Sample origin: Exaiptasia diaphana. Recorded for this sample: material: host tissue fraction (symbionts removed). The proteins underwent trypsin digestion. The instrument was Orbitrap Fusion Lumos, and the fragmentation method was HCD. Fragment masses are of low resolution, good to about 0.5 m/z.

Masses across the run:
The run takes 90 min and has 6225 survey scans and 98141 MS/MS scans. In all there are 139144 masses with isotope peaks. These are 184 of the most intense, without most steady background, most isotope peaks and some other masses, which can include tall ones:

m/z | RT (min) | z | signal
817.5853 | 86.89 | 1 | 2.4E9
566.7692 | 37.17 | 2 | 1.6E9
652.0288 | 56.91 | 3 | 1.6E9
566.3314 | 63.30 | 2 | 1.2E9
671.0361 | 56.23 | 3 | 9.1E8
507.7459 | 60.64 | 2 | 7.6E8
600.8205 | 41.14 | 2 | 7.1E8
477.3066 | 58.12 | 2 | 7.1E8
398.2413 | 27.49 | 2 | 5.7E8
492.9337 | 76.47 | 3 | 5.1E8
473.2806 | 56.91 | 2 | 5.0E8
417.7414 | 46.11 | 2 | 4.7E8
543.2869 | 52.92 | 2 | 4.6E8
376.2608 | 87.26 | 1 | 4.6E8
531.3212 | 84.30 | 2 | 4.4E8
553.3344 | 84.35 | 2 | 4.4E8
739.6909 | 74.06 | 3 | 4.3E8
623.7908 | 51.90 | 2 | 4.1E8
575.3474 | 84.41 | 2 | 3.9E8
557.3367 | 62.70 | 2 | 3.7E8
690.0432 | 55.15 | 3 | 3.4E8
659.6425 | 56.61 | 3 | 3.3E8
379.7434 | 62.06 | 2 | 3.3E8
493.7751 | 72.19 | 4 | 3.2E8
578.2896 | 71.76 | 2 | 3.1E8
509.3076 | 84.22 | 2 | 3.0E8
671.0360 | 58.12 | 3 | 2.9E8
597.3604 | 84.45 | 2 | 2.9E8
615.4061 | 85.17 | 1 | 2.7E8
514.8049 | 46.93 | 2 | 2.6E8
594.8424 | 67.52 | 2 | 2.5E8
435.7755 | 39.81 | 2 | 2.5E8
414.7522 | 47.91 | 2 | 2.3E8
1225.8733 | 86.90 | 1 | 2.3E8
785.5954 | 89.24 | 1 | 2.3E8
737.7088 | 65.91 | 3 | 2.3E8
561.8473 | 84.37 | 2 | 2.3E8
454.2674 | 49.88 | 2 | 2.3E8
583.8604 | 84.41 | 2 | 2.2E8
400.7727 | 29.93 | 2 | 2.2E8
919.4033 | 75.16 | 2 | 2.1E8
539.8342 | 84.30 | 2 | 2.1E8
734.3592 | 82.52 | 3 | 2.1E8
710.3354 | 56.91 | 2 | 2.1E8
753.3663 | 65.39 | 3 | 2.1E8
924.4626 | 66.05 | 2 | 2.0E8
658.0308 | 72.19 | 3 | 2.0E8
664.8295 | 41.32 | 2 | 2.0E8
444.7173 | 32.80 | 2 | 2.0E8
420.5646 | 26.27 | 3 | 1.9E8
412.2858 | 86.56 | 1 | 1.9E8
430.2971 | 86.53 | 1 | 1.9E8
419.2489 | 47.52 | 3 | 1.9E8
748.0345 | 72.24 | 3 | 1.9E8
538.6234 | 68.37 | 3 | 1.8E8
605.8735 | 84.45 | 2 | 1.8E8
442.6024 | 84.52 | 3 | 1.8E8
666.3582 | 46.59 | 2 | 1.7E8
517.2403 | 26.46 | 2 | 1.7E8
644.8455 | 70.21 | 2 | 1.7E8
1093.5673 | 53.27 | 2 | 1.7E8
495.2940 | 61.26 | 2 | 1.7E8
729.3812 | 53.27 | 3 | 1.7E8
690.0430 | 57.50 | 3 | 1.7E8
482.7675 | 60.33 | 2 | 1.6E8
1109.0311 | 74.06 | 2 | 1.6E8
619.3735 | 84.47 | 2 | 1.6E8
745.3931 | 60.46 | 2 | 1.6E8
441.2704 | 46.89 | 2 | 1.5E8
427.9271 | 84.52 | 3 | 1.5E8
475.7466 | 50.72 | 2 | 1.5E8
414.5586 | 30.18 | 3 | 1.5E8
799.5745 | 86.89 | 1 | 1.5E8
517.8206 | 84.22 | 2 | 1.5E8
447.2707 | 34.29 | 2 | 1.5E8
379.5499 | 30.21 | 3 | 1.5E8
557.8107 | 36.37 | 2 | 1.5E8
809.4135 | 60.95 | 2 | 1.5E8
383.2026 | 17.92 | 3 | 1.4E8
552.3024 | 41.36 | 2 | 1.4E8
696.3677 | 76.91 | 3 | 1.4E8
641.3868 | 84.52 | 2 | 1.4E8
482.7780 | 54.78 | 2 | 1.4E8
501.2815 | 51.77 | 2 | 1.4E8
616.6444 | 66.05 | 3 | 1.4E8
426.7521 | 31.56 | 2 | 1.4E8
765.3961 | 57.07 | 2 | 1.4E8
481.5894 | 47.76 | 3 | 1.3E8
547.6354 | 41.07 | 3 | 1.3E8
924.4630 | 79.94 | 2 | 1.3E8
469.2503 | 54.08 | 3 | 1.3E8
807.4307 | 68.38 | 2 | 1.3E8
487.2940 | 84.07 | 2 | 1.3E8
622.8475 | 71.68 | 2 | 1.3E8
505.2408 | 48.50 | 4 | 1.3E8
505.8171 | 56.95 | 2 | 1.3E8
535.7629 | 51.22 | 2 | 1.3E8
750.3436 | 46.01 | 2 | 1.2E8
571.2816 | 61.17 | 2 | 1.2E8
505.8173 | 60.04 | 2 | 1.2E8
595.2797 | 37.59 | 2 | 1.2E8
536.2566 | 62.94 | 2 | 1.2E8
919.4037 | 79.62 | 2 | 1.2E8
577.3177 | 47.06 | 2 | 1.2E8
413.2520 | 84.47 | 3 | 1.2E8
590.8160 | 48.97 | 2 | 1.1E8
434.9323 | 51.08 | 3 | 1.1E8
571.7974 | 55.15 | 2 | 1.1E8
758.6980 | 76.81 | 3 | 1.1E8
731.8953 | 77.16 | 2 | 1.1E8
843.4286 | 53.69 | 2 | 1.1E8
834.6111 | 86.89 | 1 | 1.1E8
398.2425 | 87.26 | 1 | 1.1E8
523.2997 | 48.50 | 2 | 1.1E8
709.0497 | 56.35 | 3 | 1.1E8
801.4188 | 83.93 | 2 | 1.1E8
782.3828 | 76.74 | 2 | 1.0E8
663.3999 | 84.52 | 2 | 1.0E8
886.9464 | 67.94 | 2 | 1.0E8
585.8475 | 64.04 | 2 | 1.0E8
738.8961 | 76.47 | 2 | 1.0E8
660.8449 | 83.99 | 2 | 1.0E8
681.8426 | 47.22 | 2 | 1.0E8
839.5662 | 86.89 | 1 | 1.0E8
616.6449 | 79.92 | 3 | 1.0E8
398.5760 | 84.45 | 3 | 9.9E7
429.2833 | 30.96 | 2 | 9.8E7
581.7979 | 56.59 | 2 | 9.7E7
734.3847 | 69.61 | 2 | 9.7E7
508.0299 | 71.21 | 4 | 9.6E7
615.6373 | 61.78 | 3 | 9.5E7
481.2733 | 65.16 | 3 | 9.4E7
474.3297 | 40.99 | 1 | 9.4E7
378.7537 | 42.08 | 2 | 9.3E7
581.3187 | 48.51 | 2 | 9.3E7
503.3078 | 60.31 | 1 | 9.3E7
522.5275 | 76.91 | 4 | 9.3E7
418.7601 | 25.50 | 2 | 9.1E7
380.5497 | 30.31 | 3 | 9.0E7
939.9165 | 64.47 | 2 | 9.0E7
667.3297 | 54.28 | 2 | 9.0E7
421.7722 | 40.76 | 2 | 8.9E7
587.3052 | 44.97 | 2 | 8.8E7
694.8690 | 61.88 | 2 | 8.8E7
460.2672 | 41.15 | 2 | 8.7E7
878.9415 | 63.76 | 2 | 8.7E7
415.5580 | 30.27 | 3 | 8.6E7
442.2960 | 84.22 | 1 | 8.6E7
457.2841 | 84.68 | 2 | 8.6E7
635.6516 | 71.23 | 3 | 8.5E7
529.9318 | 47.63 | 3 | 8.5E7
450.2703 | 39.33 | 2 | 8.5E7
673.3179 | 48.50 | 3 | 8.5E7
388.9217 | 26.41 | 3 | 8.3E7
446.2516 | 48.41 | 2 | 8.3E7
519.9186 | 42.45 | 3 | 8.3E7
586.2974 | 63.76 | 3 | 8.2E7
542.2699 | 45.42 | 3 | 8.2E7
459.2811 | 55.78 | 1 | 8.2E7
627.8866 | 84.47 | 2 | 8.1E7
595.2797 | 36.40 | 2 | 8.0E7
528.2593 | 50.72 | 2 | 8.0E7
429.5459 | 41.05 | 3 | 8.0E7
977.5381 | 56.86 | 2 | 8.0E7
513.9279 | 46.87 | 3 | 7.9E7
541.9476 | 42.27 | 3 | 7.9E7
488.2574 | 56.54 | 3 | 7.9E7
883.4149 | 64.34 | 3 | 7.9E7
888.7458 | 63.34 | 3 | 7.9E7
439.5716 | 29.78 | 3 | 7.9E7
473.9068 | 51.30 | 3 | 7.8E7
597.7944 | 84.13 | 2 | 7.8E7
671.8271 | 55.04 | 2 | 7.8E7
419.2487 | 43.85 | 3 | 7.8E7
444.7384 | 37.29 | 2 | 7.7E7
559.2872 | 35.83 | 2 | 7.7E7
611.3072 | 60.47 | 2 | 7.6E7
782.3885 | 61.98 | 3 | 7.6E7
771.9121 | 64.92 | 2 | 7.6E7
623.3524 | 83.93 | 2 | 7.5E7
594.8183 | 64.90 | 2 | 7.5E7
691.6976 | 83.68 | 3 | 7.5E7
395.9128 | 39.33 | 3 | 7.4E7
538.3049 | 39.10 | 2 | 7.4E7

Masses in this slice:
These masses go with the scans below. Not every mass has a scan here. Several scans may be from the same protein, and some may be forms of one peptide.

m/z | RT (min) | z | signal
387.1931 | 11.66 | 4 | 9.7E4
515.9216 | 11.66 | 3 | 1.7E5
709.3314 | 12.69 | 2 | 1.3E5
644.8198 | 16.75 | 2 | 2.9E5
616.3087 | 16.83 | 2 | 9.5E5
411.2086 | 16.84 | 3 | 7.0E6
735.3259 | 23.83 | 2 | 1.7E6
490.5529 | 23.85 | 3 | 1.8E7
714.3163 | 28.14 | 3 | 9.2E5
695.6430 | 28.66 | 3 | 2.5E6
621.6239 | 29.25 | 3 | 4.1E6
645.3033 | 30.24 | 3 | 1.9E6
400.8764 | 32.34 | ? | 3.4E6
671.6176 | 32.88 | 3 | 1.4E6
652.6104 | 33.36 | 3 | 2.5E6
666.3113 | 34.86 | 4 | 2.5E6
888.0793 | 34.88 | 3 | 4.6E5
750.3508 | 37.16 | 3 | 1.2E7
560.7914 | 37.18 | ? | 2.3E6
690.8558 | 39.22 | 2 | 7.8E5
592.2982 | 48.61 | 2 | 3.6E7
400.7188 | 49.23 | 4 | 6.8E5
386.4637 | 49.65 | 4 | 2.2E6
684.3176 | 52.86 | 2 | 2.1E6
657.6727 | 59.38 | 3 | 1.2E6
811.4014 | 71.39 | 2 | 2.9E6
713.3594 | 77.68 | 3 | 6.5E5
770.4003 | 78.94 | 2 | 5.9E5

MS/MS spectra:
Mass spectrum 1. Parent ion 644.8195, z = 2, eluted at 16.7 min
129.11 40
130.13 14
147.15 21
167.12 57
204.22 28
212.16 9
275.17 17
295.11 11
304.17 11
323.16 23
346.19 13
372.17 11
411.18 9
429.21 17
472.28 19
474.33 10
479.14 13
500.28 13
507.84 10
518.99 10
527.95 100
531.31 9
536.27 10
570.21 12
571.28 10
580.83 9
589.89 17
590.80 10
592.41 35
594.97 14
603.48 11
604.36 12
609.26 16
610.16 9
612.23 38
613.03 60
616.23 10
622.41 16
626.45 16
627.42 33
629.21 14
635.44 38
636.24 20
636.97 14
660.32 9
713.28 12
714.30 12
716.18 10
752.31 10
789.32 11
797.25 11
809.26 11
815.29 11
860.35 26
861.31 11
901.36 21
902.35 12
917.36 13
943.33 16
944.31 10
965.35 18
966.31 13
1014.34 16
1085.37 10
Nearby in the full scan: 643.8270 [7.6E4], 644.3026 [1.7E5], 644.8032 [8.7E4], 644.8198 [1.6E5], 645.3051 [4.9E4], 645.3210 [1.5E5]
Putative peptide: AYH(+57.02)AESVQAAGK
Confidence: favoured
Protein: LIM zinc-binding domain-containing protein (A0A913YTC3), if the peptide is right
Annotated peaks: 129.11 = y1-H2O | 147.15 = y1 | 204.22 = y2 | 275.17 = y3 | 346.19 = y4 | 411.18 = b3-H2O | 429.21 = b3 | 472.28 = a4 or b8++ | 474.33 = y5 | 500.28 = b4 | 527.95 = y10++ | 609.26 = y11++ | 629.21 = b5 | 635.44 = precursor-H2O++ | 660.32 = y7 | 716.18 = b6 | 789.32 = y8 | 815.29 = b7 | 860.35 = y9 | 861.31 = y9 iso1 | 943.33 = b8 | 944.31 = b8 iso1 | 1014.34 = b9 | 1085.37 = b10

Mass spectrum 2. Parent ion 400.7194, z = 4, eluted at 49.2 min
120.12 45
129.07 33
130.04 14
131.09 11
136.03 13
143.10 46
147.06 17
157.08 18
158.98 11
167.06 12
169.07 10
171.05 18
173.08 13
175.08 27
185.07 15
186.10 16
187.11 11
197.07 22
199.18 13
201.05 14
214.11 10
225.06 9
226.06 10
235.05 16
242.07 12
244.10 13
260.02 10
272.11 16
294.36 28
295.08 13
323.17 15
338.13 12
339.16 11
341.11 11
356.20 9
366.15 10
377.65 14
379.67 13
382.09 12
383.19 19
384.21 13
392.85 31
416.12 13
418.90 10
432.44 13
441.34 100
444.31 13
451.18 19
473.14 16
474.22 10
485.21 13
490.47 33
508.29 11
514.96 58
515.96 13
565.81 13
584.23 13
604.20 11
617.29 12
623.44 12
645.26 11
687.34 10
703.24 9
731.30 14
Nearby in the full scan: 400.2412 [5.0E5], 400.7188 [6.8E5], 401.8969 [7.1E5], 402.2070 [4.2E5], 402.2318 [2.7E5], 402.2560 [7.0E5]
Putative peptide: IQLDDKELH(+57.02)IYR
Confidence: favoured
Protein: 10 kDa heat shock protein, mitochondrial (A0A913XWB1), if the peptide is right
Annotated peaks: 136.03 = imm(Y) | 175.08 = y1 | 214.11 = a2 | 242.07 = b2 | 338.13 = y2 | 444.31 = y6++ | 451.18 = y3 | 508.29 = y7++ | 565.81 = y8++ | 645.26 = y4

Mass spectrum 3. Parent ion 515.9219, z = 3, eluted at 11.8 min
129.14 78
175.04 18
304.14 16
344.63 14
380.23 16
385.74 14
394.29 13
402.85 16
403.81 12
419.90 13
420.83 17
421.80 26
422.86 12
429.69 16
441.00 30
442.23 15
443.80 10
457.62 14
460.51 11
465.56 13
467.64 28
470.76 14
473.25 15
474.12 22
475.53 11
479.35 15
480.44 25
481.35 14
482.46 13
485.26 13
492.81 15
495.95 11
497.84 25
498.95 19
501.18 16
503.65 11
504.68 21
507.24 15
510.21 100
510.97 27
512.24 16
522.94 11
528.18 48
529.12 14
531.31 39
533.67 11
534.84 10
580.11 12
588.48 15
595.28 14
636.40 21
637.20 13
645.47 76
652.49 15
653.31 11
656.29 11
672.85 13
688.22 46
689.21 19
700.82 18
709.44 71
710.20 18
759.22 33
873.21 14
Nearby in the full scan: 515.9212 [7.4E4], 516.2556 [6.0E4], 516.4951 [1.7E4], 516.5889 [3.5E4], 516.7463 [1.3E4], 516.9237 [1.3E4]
Putative peptide: KKLDSTNAC(+57.02)SHER
Confidence: secure
Protein: LIM zinc-binding domain-containing protein (A0A913YTC3)
Annotated peaks: 129.14 = b2++ | 175.04 = y1 | 304.14 = y2 | 380.23 = y6++ | 394.29 = b7++ | 420.83 = b8-H2O++ | 429.69 = b8++ | 441.00 = y3 | 485.26 = b4 | 528.18 = y4 | 529.12 = y4 iso1 | 531.31 = y9++ | 645.47 = y11++ | 688.22 = y5 | 689.21 = y5 iso1 | 709.44 = y12++ | 759.22 = y6 | 873.21 = y7

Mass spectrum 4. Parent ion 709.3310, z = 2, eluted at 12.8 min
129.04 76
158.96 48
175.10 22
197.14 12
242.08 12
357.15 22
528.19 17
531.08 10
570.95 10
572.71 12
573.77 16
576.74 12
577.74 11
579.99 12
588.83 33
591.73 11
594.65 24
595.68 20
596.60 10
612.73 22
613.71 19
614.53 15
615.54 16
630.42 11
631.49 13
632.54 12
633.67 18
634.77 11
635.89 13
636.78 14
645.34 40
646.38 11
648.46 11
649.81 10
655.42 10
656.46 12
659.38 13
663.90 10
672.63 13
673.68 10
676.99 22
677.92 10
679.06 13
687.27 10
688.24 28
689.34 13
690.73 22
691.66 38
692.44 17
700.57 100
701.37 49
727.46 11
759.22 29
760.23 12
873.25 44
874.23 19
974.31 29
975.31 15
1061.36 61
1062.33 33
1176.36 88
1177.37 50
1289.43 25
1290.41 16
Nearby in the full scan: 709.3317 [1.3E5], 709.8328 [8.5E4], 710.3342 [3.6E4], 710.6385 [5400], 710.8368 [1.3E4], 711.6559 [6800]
Against scan 3, this peptide measures about 128.10 Da lighter. Shared peaks include that scan's y1, y5, y6, y7, y9++ and y11++. Shifted by that mass: scan 3's b4 to 357.15 (b3 here).
Putative peptide: KLDSTNAC(+57.02)SHER
Confidence: secure
Protein: LIM zinc-binding domain-containing protein (A0A913YTC3)
Annotated peaks: 175.10 = y1 | 242.08 = b2 | 357.15 = b3 | 528.19 = y4 or b5-NH3 | 531.08 = y9++ | 588.83 = y10++ | 645.34 = y11++ | 659.38 = b6 | 688.24 = y5 | 689.34 = y5 iso1 | 700.57 = precursor-H2O++ | 759.22 = y6 | 760.23 = y6 iso1 | 873.25 = y7 | 874.23 = y7 iso1 | 974.31 = y8 | 975.31 = y8 iso1 | 1061.36 = y9 | 1062.33 = y9 iso1 | 1176.36 = y10 | 1177.37 = y10 iso1 | 1289.43 = y11 | 1290.41 = y11 iso1

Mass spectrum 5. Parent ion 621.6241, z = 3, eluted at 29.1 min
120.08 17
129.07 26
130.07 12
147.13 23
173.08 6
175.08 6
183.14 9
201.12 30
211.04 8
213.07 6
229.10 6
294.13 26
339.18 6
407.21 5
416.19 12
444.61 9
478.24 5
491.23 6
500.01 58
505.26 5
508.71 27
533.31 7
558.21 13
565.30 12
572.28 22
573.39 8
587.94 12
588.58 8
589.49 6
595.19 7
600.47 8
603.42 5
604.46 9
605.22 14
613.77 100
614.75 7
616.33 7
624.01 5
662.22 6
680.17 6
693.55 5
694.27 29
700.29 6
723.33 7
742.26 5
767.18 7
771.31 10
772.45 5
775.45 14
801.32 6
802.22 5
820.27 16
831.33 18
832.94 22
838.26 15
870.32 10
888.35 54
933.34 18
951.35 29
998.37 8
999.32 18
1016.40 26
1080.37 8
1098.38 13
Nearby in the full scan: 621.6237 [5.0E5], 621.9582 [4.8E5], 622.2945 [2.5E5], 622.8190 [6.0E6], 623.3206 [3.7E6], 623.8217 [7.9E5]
Putative peptide: TPDYGESDQVAKPQGDR
Confidence: secure
Protein: LIM zinc-binding domain-containing protein (A0A913YTC3)
Annotated peaks: 175.08 = y1 | 500.01 = y9++ | 572.28 = y5 | 694.27 = y13++ | 700.29 = y6 | 771.31 = y7 | 772.45 = y7 iso1 | 775.45 = y14++ | 832.94 = y15++ | 870.32 = y8 | 998.37 = y9

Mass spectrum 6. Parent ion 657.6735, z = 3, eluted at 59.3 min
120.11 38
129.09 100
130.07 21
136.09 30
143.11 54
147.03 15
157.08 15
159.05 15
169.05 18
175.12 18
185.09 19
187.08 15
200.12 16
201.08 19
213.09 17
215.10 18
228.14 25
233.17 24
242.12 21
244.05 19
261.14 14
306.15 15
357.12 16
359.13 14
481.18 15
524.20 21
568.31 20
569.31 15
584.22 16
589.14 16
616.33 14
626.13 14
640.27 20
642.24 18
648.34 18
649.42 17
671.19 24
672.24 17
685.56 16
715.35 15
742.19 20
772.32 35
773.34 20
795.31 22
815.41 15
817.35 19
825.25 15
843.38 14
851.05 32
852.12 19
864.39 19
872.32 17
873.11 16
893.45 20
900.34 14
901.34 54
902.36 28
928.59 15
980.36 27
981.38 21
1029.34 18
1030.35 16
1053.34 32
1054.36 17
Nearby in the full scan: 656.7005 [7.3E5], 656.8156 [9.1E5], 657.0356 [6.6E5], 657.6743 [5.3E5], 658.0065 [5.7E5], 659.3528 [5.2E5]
Putative peptide: VKPATSPNFQETFTFTR
Confidence: probable
Protein: C2 domain-containing protein (A0A913WP69)
Annotated peaks: 120.11 = imm(F) | 175.12 = y1 | 200.12 = a2 | 228.14 = b2 | 524.20 = y4 | 584.22 = b6 | 671.19 = y5 | 715.35 = b13-H2O++ | 772.32 = y6 | 773.34 = y6 iso1 | 795.31 = b8 | 872.32 = y15++ | 901.34 = y7 | 902.36 = y7 iso1 | 1029.34 = y8

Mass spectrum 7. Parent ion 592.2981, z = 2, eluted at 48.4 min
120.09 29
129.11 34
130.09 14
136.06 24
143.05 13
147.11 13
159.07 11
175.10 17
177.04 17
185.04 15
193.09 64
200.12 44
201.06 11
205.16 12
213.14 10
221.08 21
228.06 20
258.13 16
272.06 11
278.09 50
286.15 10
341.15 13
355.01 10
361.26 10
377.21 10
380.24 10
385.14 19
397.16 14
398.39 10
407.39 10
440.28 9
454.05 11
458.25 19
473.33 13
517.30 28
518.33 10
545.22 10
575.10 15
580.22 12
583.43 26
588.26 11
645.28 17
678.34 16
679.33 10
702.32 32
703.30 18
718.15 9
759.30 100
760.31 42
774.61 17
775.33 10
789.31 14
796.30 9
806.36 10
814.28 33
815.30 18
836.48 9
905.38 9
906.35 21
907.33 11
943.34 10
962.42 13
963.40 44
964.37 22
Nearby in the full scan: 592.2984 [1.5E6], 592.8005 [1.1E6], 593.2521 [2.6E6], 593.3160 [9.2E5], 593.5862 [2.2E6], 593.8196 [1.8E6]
Putative peptide: GYGFGGGAGALTR
Confidence: secure
Protein: LIM zinc-binding domain-containing protein (A0A913YTC3)
Annotated peaks: 120.09 = imm(F) | 136.06 = imm(Y) | 175.10 = y1 | 193.09 = a2 | 221.08 = b2 | 258.13 = y2-H2O | 278.09 = b3 | 380.24 = y9++ | 397.16 = a4 | 454.05 = a5 or y10++ | 517.30 = y5 | 518.33 = y5 iso1 | 583.43 = precursor-H2O++ | 588.26 = y6 | 645.28 = y7 | 702.32 = y8 | 703.30 = y8 iso1 | 759.30 = y9 | 760.31 = y9 iso1 | 906.35 = y10 | 907.33 = y10 iso1 | 963.40 = y11 | 964.37 = y11 iso1

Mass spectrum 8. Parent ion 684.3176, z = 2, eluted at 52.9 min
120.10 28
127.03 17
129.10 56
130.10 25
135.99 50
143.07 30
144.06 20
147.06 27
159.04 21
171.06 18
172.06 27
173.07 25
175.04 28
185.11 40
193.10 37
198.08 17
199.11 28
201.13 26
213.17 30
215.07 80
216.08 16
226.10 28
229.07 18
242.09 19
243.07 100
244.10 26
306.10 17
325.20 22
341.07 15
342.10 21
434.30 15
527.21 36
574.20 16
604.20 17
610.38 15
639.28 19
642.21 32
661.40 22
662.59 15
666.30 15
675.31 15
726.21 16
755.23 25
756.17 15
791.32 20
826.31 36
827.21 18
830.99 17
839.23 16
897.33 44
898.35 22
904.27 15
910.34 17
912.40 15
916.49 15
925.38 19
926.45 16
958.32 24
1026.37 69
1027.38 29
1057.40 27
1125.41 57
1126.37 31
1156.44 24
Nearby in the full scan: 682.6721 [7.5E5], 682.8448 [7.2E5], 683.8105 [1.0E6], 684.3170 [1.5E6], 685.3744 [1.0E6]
Putative peptide: (+57.02)-NAVEAAIDC(+57.02)GYK
Confidence: favoured
Protein: NADP-dependent oxidoreductase domain-containing protein (A0A913YD12), if the peptide is right
Annotated peaks: 129.10 = y1-H2O | 135.99 = imm(Y) | 147.06 = y1 | 172.06 = b1 | 215.07 = a2 | 226.10 = b2-NH3 | 243.07 = b2 | 342.10 = b3 | 527.21 = y4 | 642.21 = y5 | 675.31 = precursor-H2O++ | 726.21 = b7 | 755.23 = y6 | 756.17 = y6 iso1 | 826.31 = y7 | 827.21 = y7 iso1 | 897.33 = y8 | 898.35 = y8 iso1 | 1026.37 = y9 | 1027.38 = y9 iso1 | 1125.41 = y10 | 1126.37 = y10 iso1

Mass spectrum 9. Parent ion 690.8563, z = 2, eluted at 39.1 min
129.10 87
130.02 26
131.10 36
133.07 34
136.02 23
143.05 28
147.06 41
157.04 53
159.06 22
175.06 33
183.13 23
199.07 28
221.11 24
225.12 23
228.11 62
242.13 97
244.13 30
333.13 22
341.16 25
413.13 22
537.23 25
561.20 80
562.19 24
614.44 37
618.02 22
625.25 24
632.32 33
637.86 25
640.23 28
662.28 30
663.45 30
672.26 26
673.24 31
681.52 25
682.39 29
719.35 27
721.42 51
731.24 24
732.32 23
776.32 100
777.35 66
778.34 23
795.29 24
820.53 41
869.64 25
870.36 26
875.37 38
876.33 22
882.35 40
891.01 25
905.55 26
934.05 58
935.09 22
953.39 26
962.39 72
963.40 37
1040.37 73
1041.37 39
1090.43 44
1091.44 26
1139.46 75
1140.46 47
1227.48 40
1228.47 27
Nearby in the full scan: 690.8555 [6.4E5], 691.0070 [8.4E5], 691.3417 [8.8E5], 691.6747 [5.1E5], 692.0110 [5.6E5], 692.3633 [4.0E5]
Putative peptide: IQVSASYAPTSEK
Confidence: secure
Protein: C2 domain-containing protein (A0A913WP69)
Annotated peaks: 129.10 = y1-H2O | 136.02 = imm(Y) | 147.06 = y1 | 225.12 = b2-NH3 | 242.13 = b2 | 341.16 = b3 | 561.20 = y5 | 562.19 = y5 iso1 | 625.25 = y12-H2O++ | 632.32 = y6 | 731.24 = b7-H2O | 795.29 = y7 | 882.35 = y8 | 953.39 = y9 | 1040.37 = y10 | 1041.37 = y10 iso1 | 1139.46 = y11 | 1140.46 = y11 iso1

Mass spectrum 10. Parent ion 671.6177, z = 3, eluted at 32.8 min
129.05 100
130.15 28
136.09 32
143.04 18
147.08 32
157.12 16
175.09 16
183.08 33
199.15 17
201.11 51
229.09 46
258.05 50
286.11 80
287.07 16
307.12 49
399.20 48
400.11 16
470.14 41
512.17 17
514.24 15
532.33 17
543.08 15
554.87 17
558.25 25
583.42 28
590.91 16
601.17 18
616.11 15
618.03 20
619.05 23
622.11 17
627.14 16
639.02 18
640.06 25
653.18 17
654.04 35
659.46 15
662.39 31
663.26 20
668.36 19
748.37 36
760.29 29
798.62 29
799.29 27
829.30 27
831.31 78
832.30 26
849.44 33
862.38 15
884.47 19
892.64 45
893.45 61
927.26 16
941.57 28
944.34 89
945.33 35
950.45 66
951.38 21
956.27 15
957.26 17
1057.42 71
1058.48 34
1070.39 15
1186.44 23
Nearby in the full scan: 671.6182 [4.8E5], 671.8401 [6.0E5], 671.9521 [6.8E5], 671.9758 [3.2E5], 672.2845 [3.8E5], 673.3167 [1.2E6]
Putative peptide: LDSTTC(+57.02)ANH(+57.02)EDEIYC(+57.02)K
Confidence: outside chance
Other candidates: LDSTTC(+57.02)ANHEDE(+57.02)IYC(+57.02)K [outside chance]; LDSTTC(+57.02)ANHED(+57.02)EIYC(+57.02)K [outside chance]
Same sequence; the site is what is uncertain.
Protein: LIM zinc-binding domain-containing protein (A0A913YTC3), if the peptide is right
Annotated peaks (first sequence): 129.05 = y1-H2O | 136.09 = imm(Y) | 147.08 = y1 | 201.11 = a2 | 229.09 = b2 | 307.12 = y2 | 399.20 = b4-H2O | 400.11 = b4-H2O iso1 | 470.14 = y3 | 668.36 = y10++ | 748.37 = y11++ | 799.29 = y12++ | 849.44 = y13++ | 892.64 = y14++ | 950.45 = y15++ | 956.27 = y7 | 1057.42 = b9 | 1058.48 = b9 iso1 | 1186.44 = b10

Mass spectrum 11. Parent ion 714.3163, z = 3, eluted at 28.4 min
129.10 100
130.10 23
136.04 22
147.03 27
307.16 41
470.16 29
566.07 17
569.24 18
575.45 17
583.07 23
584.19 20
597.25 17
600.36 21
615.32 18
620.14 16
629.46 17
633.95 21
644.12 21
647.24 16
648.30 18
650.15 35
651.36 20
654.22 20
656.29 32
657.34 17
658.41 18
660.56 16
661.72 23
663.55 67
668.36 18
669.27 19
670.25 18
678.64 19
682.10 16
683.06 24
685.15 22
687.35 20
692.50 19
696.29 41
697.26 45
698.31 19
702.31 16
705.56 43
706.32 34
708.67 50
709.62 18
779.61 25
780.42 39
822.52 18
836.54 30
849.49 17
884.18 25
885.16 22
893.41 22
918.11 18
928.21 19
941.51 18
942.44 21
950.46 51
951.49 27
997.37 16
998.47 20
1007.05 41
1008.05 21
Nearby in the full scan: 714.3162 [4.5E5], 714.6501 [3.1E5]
Putative peptide: KLDSTTC(+57.02)ANHEDE(+57.02)IYC(+57.02)K
Confidence: outside chance
Other candidates: KLDSTTC(+57.02)ANHED(+57.02)EIYC(+57.02)K [outside chance]; KLDSTTC(+57.02)ANH(+57.02)EDEIYC(+57.02)K [outside chance]
Same sequence; the site is what is uncertain.
Protein: LIM zinc-binding domain-containing protein (A0A913YTC3), if the peptide is right
Annotated peaks (first sequence): 129.10 = y1-H2O | 136.04 = imm(Y) | 147.03 = y1 | 307.16 = y2 | 470.16 = y3 | 583.07 = y4 | 629.46 = b11++ | 668.36 = y10++ | 708.67 = precursor-H2O+++ | 779.61 = b13++ | 836.54 = b14++ | 849.49 = y13++ | 884.18 = y6 | 918.11 = b15++ | 950.46 = y15++ | 1007.05 = y16++

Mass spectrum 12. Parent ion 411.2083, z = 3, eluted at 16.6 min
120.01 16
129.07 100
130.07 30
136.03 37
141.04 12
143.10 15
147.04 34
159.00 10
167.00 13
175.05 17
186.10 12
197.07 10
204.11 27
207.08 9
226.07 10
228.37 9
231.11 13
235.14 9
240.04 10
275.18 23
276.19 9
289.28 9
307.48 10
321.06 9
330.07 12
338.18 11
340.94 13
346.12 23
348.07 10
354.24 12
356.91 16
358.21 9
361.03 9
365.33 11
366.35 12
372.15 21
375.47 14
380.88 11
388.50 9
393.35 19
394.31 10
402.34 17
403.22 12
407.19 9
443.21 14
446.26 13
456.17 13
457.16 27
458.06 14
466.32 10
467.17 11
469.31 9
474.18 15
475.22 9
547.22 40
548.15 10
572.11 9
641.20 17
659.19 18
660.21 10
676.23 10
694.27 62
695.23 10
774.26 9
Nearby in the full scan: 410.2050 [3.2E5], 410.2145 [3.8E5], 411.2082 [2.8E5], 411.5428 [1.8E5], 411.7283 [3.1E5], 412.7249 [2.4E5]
Putative peptide: AYHAESVQAAGK
Confidence: secure
Protein: LIM zinc-binding domain-containing protein (A0A913YTC3)
Annotated peaks: 129.07 = y1-H2O | 136.03 = imm(Y) | 147.04 = y1 | 186.10 = y2-H2O | 204.11 = y2 | 207.08 = a2 | 235.14 = b2 | 275.18 = y3 | 330.07 = b6++ | 346.12 = y4 | 372.15 = b3 | 443.21 = b4 | 456.17 = y5-H2O | 457.16 = y5-NH3 | 474.18 = y5 | 572.11 = b5 | 659.19 = b6 | 660.21 = b6 iso1

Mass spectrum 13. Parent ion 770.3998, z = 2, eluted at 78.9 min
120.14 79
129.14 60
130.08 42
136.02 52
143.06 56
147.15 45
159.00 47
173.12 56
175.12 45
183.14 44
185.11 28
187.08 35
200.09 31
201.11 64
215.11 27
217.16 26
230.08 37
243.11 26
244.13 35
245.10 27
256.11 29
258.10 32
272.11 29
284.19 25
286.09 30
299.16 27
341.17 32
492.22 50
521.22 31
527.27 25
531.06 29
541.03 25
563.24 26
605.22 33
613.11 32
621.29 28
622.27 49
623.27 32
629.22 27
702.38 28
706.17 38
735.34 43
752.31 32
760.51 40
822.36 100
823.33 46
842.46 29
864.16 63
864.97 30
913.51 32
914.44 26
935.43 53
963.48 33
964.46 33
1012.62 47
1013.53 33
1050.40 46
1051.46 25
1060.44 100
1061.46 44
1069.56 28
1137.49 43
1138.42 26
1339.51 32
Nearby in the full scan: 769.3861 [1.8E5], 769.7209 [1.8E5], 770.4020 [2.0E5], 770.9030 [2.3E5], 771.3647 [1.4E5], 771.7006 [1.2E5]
Putative peptide: ISSDSDLSLTNFLK
Confidence: secure
Protein: Adenosine deaminase (A0A913XGH6)
Annotated peaks: 120.14 = imm(F) | 147.15 = y1 | 173.12 = a2 | 201.11 = b2 | 243.11 = y2-NH3 | 521.22 = y4 | 605.22 = b6 | 622.27 = y5 | 735.34 = y6 | 822.36 = y7 | 823.33 = y7 iso1 | 935.43 = y8 | 1050.40 = y9 | 1051.46 = y9 iso1 | 1137.49 = y10 | 1138.42 = y10 iso1 | 1339.51 = y12

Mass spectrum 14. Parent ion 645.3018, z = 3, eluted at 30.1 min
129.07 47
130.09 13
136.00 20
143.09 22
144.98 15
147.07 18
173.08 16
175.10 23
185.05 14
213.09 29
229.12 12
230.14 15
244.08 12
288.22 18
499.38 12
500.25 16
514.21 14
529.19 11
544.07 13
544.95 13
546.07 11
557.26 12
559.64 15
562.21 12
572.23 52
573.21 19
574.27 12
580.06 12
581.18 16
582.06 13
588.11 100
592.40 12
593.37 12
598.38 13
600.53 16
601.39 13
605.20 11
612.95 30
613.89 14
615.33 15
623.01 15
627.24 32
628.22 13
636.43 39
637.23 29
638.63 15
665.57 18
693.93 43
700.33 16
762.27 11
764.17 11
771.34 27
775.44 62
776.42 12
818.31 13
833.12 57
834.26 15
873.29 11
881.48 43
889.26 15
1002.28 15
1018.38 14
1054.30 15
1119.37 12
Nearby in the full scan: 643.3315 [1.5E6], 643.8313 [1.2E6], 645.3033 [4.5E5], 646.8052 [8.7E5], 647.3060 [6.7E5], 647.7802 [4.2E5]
Relative to scan 5, this peptide measures about 71.03 Da heavier. Recurring here: scan 5's y1, y5, y6, y7, y9++, y13++, y14++ and y15++.
Putative peptide: ATPDYGESDQVAKPQGDR
Confidence: secure
Protein: LIM zinc-binding domain-containing protein (A0A913YTC3)
Annotated peaks: 136.00 = imm(Y) | 144.98 = a2 | 173.08 = b2 | 175.10 = y1 | 500.25 = y9++ | 557.26 = y10++ | 572.23 = y5 | 573.21 = y5 iso1 | 588.11 = y16+++ | 605.20 = b6 | 665.57 = y12++ | 693.93 = y13++ | 700.33 = y6 | 771.34 = y7 | 775.44 = y14++ | 833.12 = y15++ | 881.48 = y16++

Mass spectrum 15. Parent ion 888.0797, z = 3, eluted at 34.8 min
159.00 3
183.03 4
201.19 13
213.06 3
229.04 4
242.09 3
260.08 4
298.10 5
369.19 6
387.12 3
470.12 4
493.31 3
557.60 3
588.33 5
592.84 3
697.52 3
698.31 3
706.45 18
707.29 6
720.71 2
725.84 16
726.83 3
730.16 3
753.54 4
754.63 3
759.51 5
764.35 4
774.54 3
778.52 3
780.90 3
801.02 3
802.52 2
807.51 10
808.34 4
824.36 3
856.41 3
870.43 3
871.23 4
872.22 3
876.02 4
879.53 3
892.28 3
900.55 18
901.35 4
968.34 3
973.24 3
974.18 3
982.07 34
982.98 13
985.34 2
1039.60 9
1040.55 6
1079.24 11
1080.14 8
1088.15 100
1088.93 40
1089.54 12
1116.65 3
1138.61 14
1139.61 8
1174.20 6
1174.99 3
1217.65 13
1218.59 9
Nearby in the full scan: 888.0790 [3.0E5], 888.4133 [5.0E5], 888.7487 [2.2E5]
Putative peptide: EVSATPDYGESDQVAKPQGDRC(+57.02)PR
Confidence: secure
Protein: LIM zinc-binding domain-containing protein (A0A913YTC3)
Annotated peaks: 201.19 = a2 | 229.04 = b2 | 298.10 = b3-H2O | 369.19 = b4-H2O | 387.12 = b4 | 588.33 = y4 | 706.45 = y12++ | 725.84 = y19+++ | 807.51 = y14++ | 870.43 = y7-H2O | 900.55 = y16++ | 982.07 = y17++ | 985.34 = y8 | 1039.60 = y18++ | 1079.24 = y19-H2O++ | 1088.15 = y19++ | 1138.61 = y20++ | 1174.20 = y21++ | 1217.65 = y22++

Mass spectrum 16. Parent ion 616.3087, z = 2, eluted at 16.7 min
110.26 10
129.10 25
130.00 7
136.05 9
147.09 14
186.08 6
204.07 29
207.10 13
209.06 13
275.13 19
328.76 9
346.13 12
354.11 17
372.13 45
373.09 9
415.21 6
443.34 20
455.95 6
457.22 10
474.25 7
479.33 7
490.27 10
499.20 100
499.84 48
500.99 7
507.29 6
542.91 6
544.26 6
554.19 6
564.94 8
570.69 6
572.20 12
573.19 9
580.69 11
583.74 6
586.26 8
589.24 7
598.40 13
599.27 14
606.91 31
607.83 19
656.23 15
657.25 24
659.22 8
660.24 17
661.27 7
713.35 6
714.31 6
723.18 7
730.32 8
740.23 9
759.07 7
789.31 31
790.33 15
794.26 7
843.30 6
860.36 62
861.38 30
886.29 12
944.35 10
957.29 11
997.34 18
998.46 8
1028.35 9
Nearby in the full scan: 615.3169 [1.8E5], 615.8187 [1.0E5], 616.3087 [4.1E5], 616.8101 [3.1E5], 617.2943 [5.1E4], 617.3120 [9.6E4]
The same neutral mass as scan 12, in a different charge state and at about the same time. Recurring here: scan 12's b3, b5, b6, y1, y2, y3, y4 and y5.
Putative peptide: AYHAESVQAAGK
Confidence: secure
Protein: LIM zinc-binding domain-containing protein (A0A913YTC3)
Annotated peaks: 136.05 = imm(Y) | 147.09 = y1 | 186.08 = y2-H2O | 204.07 = y2 | 207.10 = a2 | 275.13 = y3 | 346.13 = y4 | 354.11 = b3-H2O | 372.13 = b3 | 373.09 = b3 iso1 | 415.21 = a4 | 457.22 = y5-NH3 | 474.25 = y5 | 499.20 = y10++ | 544.26 = a5 | 554.19 = b5-H2O | 572.20 = b5 | 580.69 = y11++ | 606.91 = precursor-H2O++ | 659.22 = b6 | 660.24 = y7 | 661.27 = y7 iso1 | 730.32 = a7 | 740.23 = b7-H2O | 789.31 = y8 | 790.33 = y8 iso1 | 843.30 = y9-NH3 | 860.36 = y9 | 861.38 = y9 iso1 | 886.29 = b8 | 957.29 = b9 | 997.34 = y10 | 998.46 = y10 iso1 | 1028.35 = b10

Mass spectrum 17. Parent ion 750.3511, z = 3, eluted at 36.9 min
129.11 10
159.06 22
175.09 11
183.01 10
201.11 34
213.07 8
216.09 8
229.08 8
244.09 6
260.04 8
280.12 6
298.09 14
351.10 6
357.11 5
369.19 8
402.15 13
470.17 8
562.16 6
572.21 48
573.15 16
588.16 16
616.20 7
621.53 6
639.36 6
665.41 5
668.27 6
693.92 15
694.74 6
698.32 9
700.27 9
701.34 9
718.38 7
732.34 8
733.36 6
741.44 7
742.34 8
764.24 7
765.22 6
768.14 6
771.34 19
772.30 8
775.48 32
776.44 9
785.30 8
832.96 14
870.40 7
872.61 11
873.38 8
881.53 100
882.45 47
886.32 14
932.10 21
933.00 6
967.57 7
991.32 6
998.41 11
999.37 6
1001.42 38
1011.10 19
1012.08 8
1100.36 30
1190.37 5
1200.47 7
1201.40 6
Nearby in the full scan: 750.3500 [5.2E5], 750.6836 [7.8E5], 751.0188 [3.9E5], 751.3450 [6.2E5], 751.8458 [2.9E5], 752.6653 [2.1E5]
Compared with scan 14, the neutral mass is about 315.15 Da heavier. Recurring here: scan 14's y1, y5, y7, y12++, y13++, y15++, y16++ and y16+++.
Putative peptide: EVSATPDYGESDQVAKPQGDR
Confidence: secure
Protein: LIM zinc-binding domain-containing protein (A0A913YTC3)
Annotated peaks: 175.09 = y1 | 201.11 = a2 | 229.08 = b2 | 298.09 = b3-H2O | 369.19 = b4-H2O | 470.17 = b5-H2O | 572.21 = y5 | 573.15 = y5 iso1 | 588.16 = y16+++ | 665.41 = y12++ | 693.92 = y13++ | 700.27 = y6 or b7 | 771.34 = y7 | 772.30 = y7 iso1 | 775.48 = y14++ or b15++ | 832.96 = y15++ | 870.40 = y8 | 881.53 = y16++ | 932.10 = y17++ | 967.57 = y18++ | 998.41 = y9 | 999.37 = y9 iso1 | 1011.10 = y19++ | 1200.47 = y11 | 1201.40 = y11 iso1

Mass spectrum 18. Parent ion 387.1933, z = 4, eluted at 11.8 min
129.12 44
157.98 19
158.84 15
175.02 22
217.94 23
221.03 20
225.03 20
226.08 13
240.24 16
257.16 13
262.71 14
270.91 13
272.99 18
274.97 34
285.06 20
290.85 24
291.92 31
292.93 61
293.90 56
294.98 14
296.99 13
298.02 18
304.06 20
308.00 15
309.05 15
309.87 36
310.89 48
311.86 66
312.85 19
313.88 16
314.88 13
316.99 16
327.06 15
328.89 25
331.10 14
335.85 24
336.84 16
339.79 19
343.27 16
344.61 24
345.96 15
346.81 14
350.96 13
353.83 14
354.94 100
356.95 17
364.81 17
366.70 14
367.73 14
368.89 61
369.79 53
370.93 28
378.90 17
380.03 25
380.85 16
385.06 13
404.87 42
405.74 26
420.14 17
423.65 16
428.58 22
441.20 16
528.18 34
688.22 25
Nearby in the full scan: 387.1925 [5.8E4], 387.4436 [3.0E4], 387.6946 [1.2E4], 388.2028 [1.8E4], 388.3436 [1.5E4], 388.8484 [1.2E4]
Same neutral mass as scan 3, at another charge and at about the same time. Recurring here: that scan's b2++, y1, y2, y3, y4, y5 and y6++.
Putative peptide: KKLDSTNAC(+57.02)SHER
Confidence: secure
Protein: LIM zinc-binding domain-containing protein (A0A913YTC3)
Annotated peaks: 129.12 = b2++ | 175.02 = y1 | 257.16 = b2 | 291.92 = y7+++ | 304.06 = y2 | 380.03 = y6++ | 441.20 = y3 | 528.18 = y4 | 688.22 = y5

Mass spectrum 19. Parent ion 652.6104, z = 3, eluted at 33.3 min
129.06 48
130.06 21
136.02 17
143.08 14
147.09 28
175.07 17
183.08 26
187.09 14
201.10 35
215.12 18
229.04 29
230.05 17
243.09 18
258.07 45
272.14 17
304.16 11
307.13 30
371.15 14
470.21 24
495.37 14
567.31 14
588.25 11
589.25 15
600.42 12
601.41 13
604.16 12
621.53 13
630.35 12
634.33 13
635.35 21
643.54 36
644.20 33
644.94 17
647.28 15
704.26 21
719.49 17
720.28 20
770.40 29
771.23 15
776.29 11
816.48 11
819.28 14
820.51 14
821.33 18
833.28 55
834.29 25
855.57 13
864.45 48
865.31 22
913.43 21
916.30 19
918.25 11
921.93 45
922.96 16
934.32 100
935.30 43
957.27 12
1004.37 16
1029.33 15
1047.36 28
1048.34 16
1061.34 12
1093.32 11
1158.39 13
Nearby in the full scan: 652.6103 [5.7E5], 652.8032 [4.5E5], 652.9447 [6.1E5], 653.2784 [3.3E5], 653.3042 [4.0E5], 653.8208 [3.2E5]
Putative peptide: LDSTTC(+57.02)ANHEDEIYC(+57.02)K
Confidence: secure
Protein: LIM zinc-binding domain-containing protein (A0A913YTC3)
Annotated peaks: 129.06 = y1-H2O | 136.02 = imm(Y) | 147.09 = y1 | 201.10 = a2 | 229.04 = b2 | 307.13 = y2 | 470.21 = y3 | 604.16 = y9++ | 720.28 = y11++ | 770.40 = y12++ | 816.48 = b14-H2O++ | 821.33 = y13++ | 864.45 = y14++ | 921.93 = y15++ | 1093.32 = y8

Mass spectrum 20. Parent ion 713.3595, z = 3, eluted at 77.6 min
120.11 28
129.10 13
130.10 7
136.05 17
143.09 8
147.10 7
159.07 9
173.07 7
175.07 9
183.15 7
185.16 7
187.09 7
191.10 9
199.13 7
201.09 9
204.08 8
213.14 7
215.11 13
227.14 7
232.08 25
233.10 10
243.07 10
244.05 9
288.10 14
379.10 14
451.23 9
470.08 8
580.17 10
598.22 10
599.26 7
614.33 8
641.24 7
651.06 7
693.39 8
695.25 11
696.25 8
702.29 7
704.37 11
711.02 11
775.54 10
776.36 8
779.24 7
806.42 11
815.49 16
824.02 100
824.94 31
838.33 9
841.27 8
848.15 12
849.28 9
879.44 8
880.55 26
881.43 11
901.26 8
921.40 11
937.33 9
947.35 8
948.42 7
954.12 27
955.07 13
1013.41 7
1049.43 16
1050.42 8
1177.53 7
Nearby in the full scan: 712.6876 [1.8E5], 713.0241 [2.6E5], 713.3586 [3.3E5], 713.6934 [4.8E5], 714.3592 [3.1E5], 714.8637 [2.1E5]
Putative peptide: AC(+57.02)FLPENEKQDLLEYLR
Confidence: secure
Protein: Adenosine deaminase (A0A913XGH6)
Annotated peaks: 120.11 = imm(F) | 136.05 = imm(Y) | 175.07 = y1 | 204.08 = a2 | 232.08 = b2 | 288.10 = y2 | 379.10 = b3 | 451.23 = y3 | 580.17 = y4 | 693.39 = y5 | 711.02 = y11++ | 775.54 = y12++ | 806.42 = y6 | 824.02 = y13++ | 880.55 = y14++ | 921.40 = y7 | 954.12 = y15++ | 1049.43 = y8 | 1050.42 = y8 iso1 | 1177.53 = y9

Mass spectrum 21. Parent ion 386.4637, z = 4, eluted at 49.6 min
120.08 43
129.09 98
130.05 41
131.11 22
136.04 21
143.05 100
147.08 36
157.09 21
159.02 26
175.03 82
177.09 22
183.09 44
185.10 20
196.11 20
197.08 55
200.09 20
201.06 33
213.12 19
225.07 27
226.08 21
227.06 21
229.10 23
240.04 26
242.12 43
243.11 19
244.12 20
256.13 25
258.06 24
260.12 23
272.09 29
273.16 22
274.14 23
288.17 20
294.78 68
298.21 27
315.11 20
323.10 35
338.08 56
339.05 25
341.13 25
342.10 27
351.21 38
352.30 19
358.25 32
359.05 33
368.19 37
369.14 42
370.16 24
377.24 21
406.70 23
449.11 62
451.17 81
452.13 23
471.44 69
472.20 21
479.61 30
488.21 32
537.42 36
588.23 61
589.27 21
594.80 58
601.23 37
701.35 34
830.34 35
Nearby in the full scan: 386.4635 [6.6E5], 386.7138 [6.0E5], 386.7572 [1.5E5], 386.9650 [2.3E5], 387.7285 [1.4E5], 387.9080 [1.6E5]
Putative peptide: IQLDDKELHIYR
Confidence: secure
Protein: 10 kDa heat shock protein, mitochondrial (A0A913XWB1)
Annotated peaks: 136.04 = imm(Y) | 175.03 = y1 | 225.07 = b2-NH3 | 242.12 = b2 | 294.78 = y4++ | 338.08 = y2 | 451.17 = y3 | 479.61 = y7++ | 537.42 = y8++ | 588.23 = y4 | 589.27 = y4 iso1 | 594.80 = y9++ | 701.35 = y5 | 830.34 = y6

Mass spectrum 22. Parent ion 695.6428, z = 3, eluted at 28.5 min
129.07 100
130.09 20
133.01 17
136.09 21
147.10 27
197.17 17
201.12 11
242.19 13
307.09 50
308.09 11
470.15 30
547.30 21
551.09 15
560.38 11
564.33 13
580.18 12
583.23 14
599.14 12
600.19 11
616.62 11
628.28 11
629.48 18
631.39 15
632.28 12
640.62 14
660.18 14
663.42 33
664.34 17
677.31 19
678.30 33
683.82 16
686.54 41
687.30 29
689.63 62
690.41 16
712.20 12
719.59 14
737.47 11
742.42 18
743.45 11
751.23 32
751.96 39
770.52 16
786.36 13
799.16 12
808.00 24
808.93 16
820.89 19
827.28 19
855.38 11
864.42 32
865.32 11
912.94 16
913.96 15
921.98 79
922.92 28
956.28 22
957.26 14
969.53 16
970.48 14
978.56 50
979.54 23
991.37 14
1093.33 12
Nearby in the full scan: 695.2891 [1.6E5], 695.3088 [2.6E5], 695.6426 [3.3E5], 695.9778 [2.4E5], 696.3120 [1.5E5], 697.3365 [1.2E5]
Putative peptide: KLDSTTC(+57.02)ANHEDEIYC(+57.02)K via the M+1 peak
Confidence: secure
Protein: LIM zinc-binding domain-containing protein (A0A913YTC3)
Annotated peaks: 129.07 = y1-H2O | 136.09 = imm(Y) | 147.10 = y1 | 242.19 = b2 | 307.09 = y2 | 470.15 = y3 | 547.30 = y8++ | 583.23 = y4 | 628.28 = b6-H2O | 629.48 = b11++ | 686.54 = b12++ | 689.63 = precursor-H2O+++ | 712.20 = y5 | 742.42 = b13-H2O++ | 751.23 = b13++ | 770.52 = y12++ | 808.00 = b14++ | 820.89 = y13++ | 827.28 = y6 | 864.42 = y14++ | 921.98 = y15++ | 956.28 = y7 | 957.26 = y7 iso1 | 969.53 = b16++ or y16-H2O++ | 978.56 = y16++ | 991.37 = b9 | 1093.33 = y8

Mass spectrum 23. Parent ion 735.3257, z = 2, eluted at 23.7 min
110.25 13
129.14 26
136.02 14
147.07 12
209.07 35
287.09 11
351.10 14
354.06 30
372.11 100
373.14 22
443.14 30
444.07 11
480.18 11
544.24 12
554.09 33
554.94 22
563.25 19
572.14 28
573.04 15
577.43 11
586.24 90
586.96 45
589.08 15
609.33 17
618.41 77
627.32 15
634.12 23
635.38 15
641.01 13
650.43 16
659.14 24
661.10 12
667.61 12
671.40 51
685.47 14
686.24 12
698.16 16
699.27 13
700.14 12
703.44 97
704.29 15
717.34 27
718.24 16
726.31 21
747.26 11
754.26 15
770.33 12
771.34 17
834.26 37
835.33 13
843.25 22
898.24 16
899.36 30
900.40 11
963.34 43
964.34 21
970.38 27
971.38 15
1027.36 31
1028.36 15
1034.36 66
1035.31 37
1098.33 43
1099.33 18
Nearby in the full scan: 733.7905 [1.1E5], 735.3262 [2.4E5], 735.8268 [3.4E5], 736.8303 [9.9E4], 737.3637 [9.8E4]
Putative peptide: AYHAESIAM(+15.99)EGM(+15.99)K
Confidence: secure
Protein: LIM zinc-binding domain-containing protein (A0A913YTC3)
Annotated peaks: 136.02 = imm(Y) | 147.07 = y1 | 351.10 = y3 | 354.06 = b3-H2O | 372.11 = b3 | 373.14 = b3 iso1 | 443.14 = b4 | 444.07 = b4 iso1 | 480.18 = y4 | 544.24 = a5 | 554.09 = b5-H2O | 572.14 = b5 | 618.41 = y11++ | 659.14 = b6 | 698.16 = y6 | 726.31 = precursor-H2O++ | 754.26 = b7-H2O | 843.25 = b8 | 898.24 = y8 | 1027.36 = y9 | 1028.36 = y9 iso1 | 1098.33 = y10 | 1099.33 = y10 iso1

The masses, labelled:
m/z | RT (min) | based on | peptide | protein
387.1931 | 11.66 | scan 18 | KKLDSTNAC(+57.02)SHER | LIM zinc-binding domain-containing protein (A0A913YTC3)
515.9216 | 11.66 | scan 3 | KKLDSTNAC(+57.02)SHER | LIM zinc-binding domain-containing protein (A0A913YTC3)
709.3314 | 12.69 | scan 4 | KLDSTNAC(+57.02)SHER | LIM zinc-binding domain-containing protein (A0A913YTC3)
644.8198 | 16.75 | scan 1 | AYH(+57.02)AESVQAAGK (uncertain) | LIM zinc-binding domain-containing protein (A0A913YTC3), if the peptide is right
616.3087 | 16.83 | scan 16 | AYHAESVQAAGK | LIM zinc-binding domain-containing protein (A0A913YTC3)
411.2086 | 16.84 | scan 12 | AYHAESVQAAGK | LIM zinc-binding domain-containing protein (A0A913YTC3)
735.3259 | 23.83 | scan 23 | AYHAESIAM(+15.99)EGM(+15.99)K | LIM zinc-binding domain-containing protein (A0A913YTC3)
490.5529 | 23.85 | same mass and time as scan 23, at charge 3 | AYHAESIAM(+15.99)EGM(+15.99)K | LIM zinc-binding domain-containing protein (A0A913YTC3)
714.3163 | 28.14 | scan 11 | KLDSTTC(+57.02)ANHEDE(+57.02)IYC(+57.02)K (only a guess) | LIM zinc-binding domain-containing protein (A0A913YTC3), if the peptide is right
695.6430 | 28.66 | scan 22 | KLDSTTC(+57.02)ANHEDEIYC(+57.02)K via the M+1 peak | LIM zinc-binding domain-containing protein (A0A913YTC3)
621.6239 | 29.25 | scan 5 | TPDYGESDQVAKPQGDR | LIM zinc-binding domain-containing protein (A0A913YTC3)
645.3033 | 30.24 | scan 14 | ATPDYGESDQVAKPQGDR | LIM zinc-binding domain-containing protein (A0A913YTC3)
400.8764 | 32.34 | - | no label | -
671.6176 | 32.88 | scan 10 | LDSTTC(+57.02)ANH(+57.02)EDEIYC(+57.02)K (only a guess) | LIM zinc-binding domain-containing protein (A0A913YTC3), if the peptide is right
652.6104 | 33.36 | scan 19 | LDSTTC(+57.02)ANHEDEIYC(+57.02)K | LIM zinc-binding domain-containing protein (A0A913YTC3)
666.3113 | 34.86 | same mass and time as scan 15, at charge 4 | EVSATPDYGESDQVAKPQGDRC(+57.02)PR | LIM zinc-binding domain-containing protein (A0A913YTC3)
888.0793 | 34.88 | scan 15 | EVSATPDYGESDQVAKPQGDRC(+57.02)PR | LIM zinc-binding domain-containing protein (A0A913YTC3)
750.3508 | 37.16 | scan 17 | EVSATPDYGESDQVAKPQGDR | LIM zinc-binding domain-containing protein (A0A913YTC3)
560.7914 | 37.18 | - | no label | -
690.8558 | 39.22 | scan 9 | IQVSASYAPTSEK | C2 domain-containing protein (A0A913WP69)
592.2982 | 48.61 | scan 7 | GYGFGGGAGALTR | LIM zinc-binding domain-containing protein (A0A913YTC3)
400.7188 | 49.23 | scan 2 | IQLDDKELH(+57.02)IYR (uncertain) | 10 kDa heat shock protein, mitochondrial (A0A913XWB1), if the peptide is right
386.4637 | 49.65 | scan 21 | IQLDDKELHIYR | 10 kDa heat shock protein, mitochondrial (A0A913XWB1)
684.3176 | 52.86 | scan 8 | (+57.02)-NAVEAAIDC(+57.02)GYK (uncertain) | NADP-dependent oxidoreductase domain-containing protein (A0A913YD12), if the peptide is right
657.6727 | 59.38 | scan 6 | VKPATSPNFQETFTFTR | C2 domain-containing protein (A0A913WP69)
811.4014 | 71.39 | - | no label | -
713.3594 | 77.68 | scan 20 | AC(+57.02)FLPENEKQDLLEYLR | Adenosine deaminase (A0A913XGH6)
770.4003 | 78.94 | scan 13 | ISSDSDLSLTNFLK | Adenosine deaminase (A0A913XGH6)

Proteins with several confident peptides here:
- Scans 3, 4, 5, 7, 12, 14, 15, 16, 17, 18, 19, 22 and 23: 11 peptides of LIM zinc-binding domain-containing protein (A0A913YTC3). These scans cover residues 8-31, 36-48, 61-73, 117-128, 143-159 and 170-182 of its 184 residues. Scans 1, 10 and 11 may belong here too.
- Scans 6 and 9: 2 peptides of C2 domain-containing protein (A0A913WP69). These scans cover residues 138-150 and 190-206 of its 437 residues.
- Scans 13 and 20: 2 peptides of Adenosine deaminase (A0A913XGH6). These scans cover residues 74-87 and 356-372 of its 396 residues.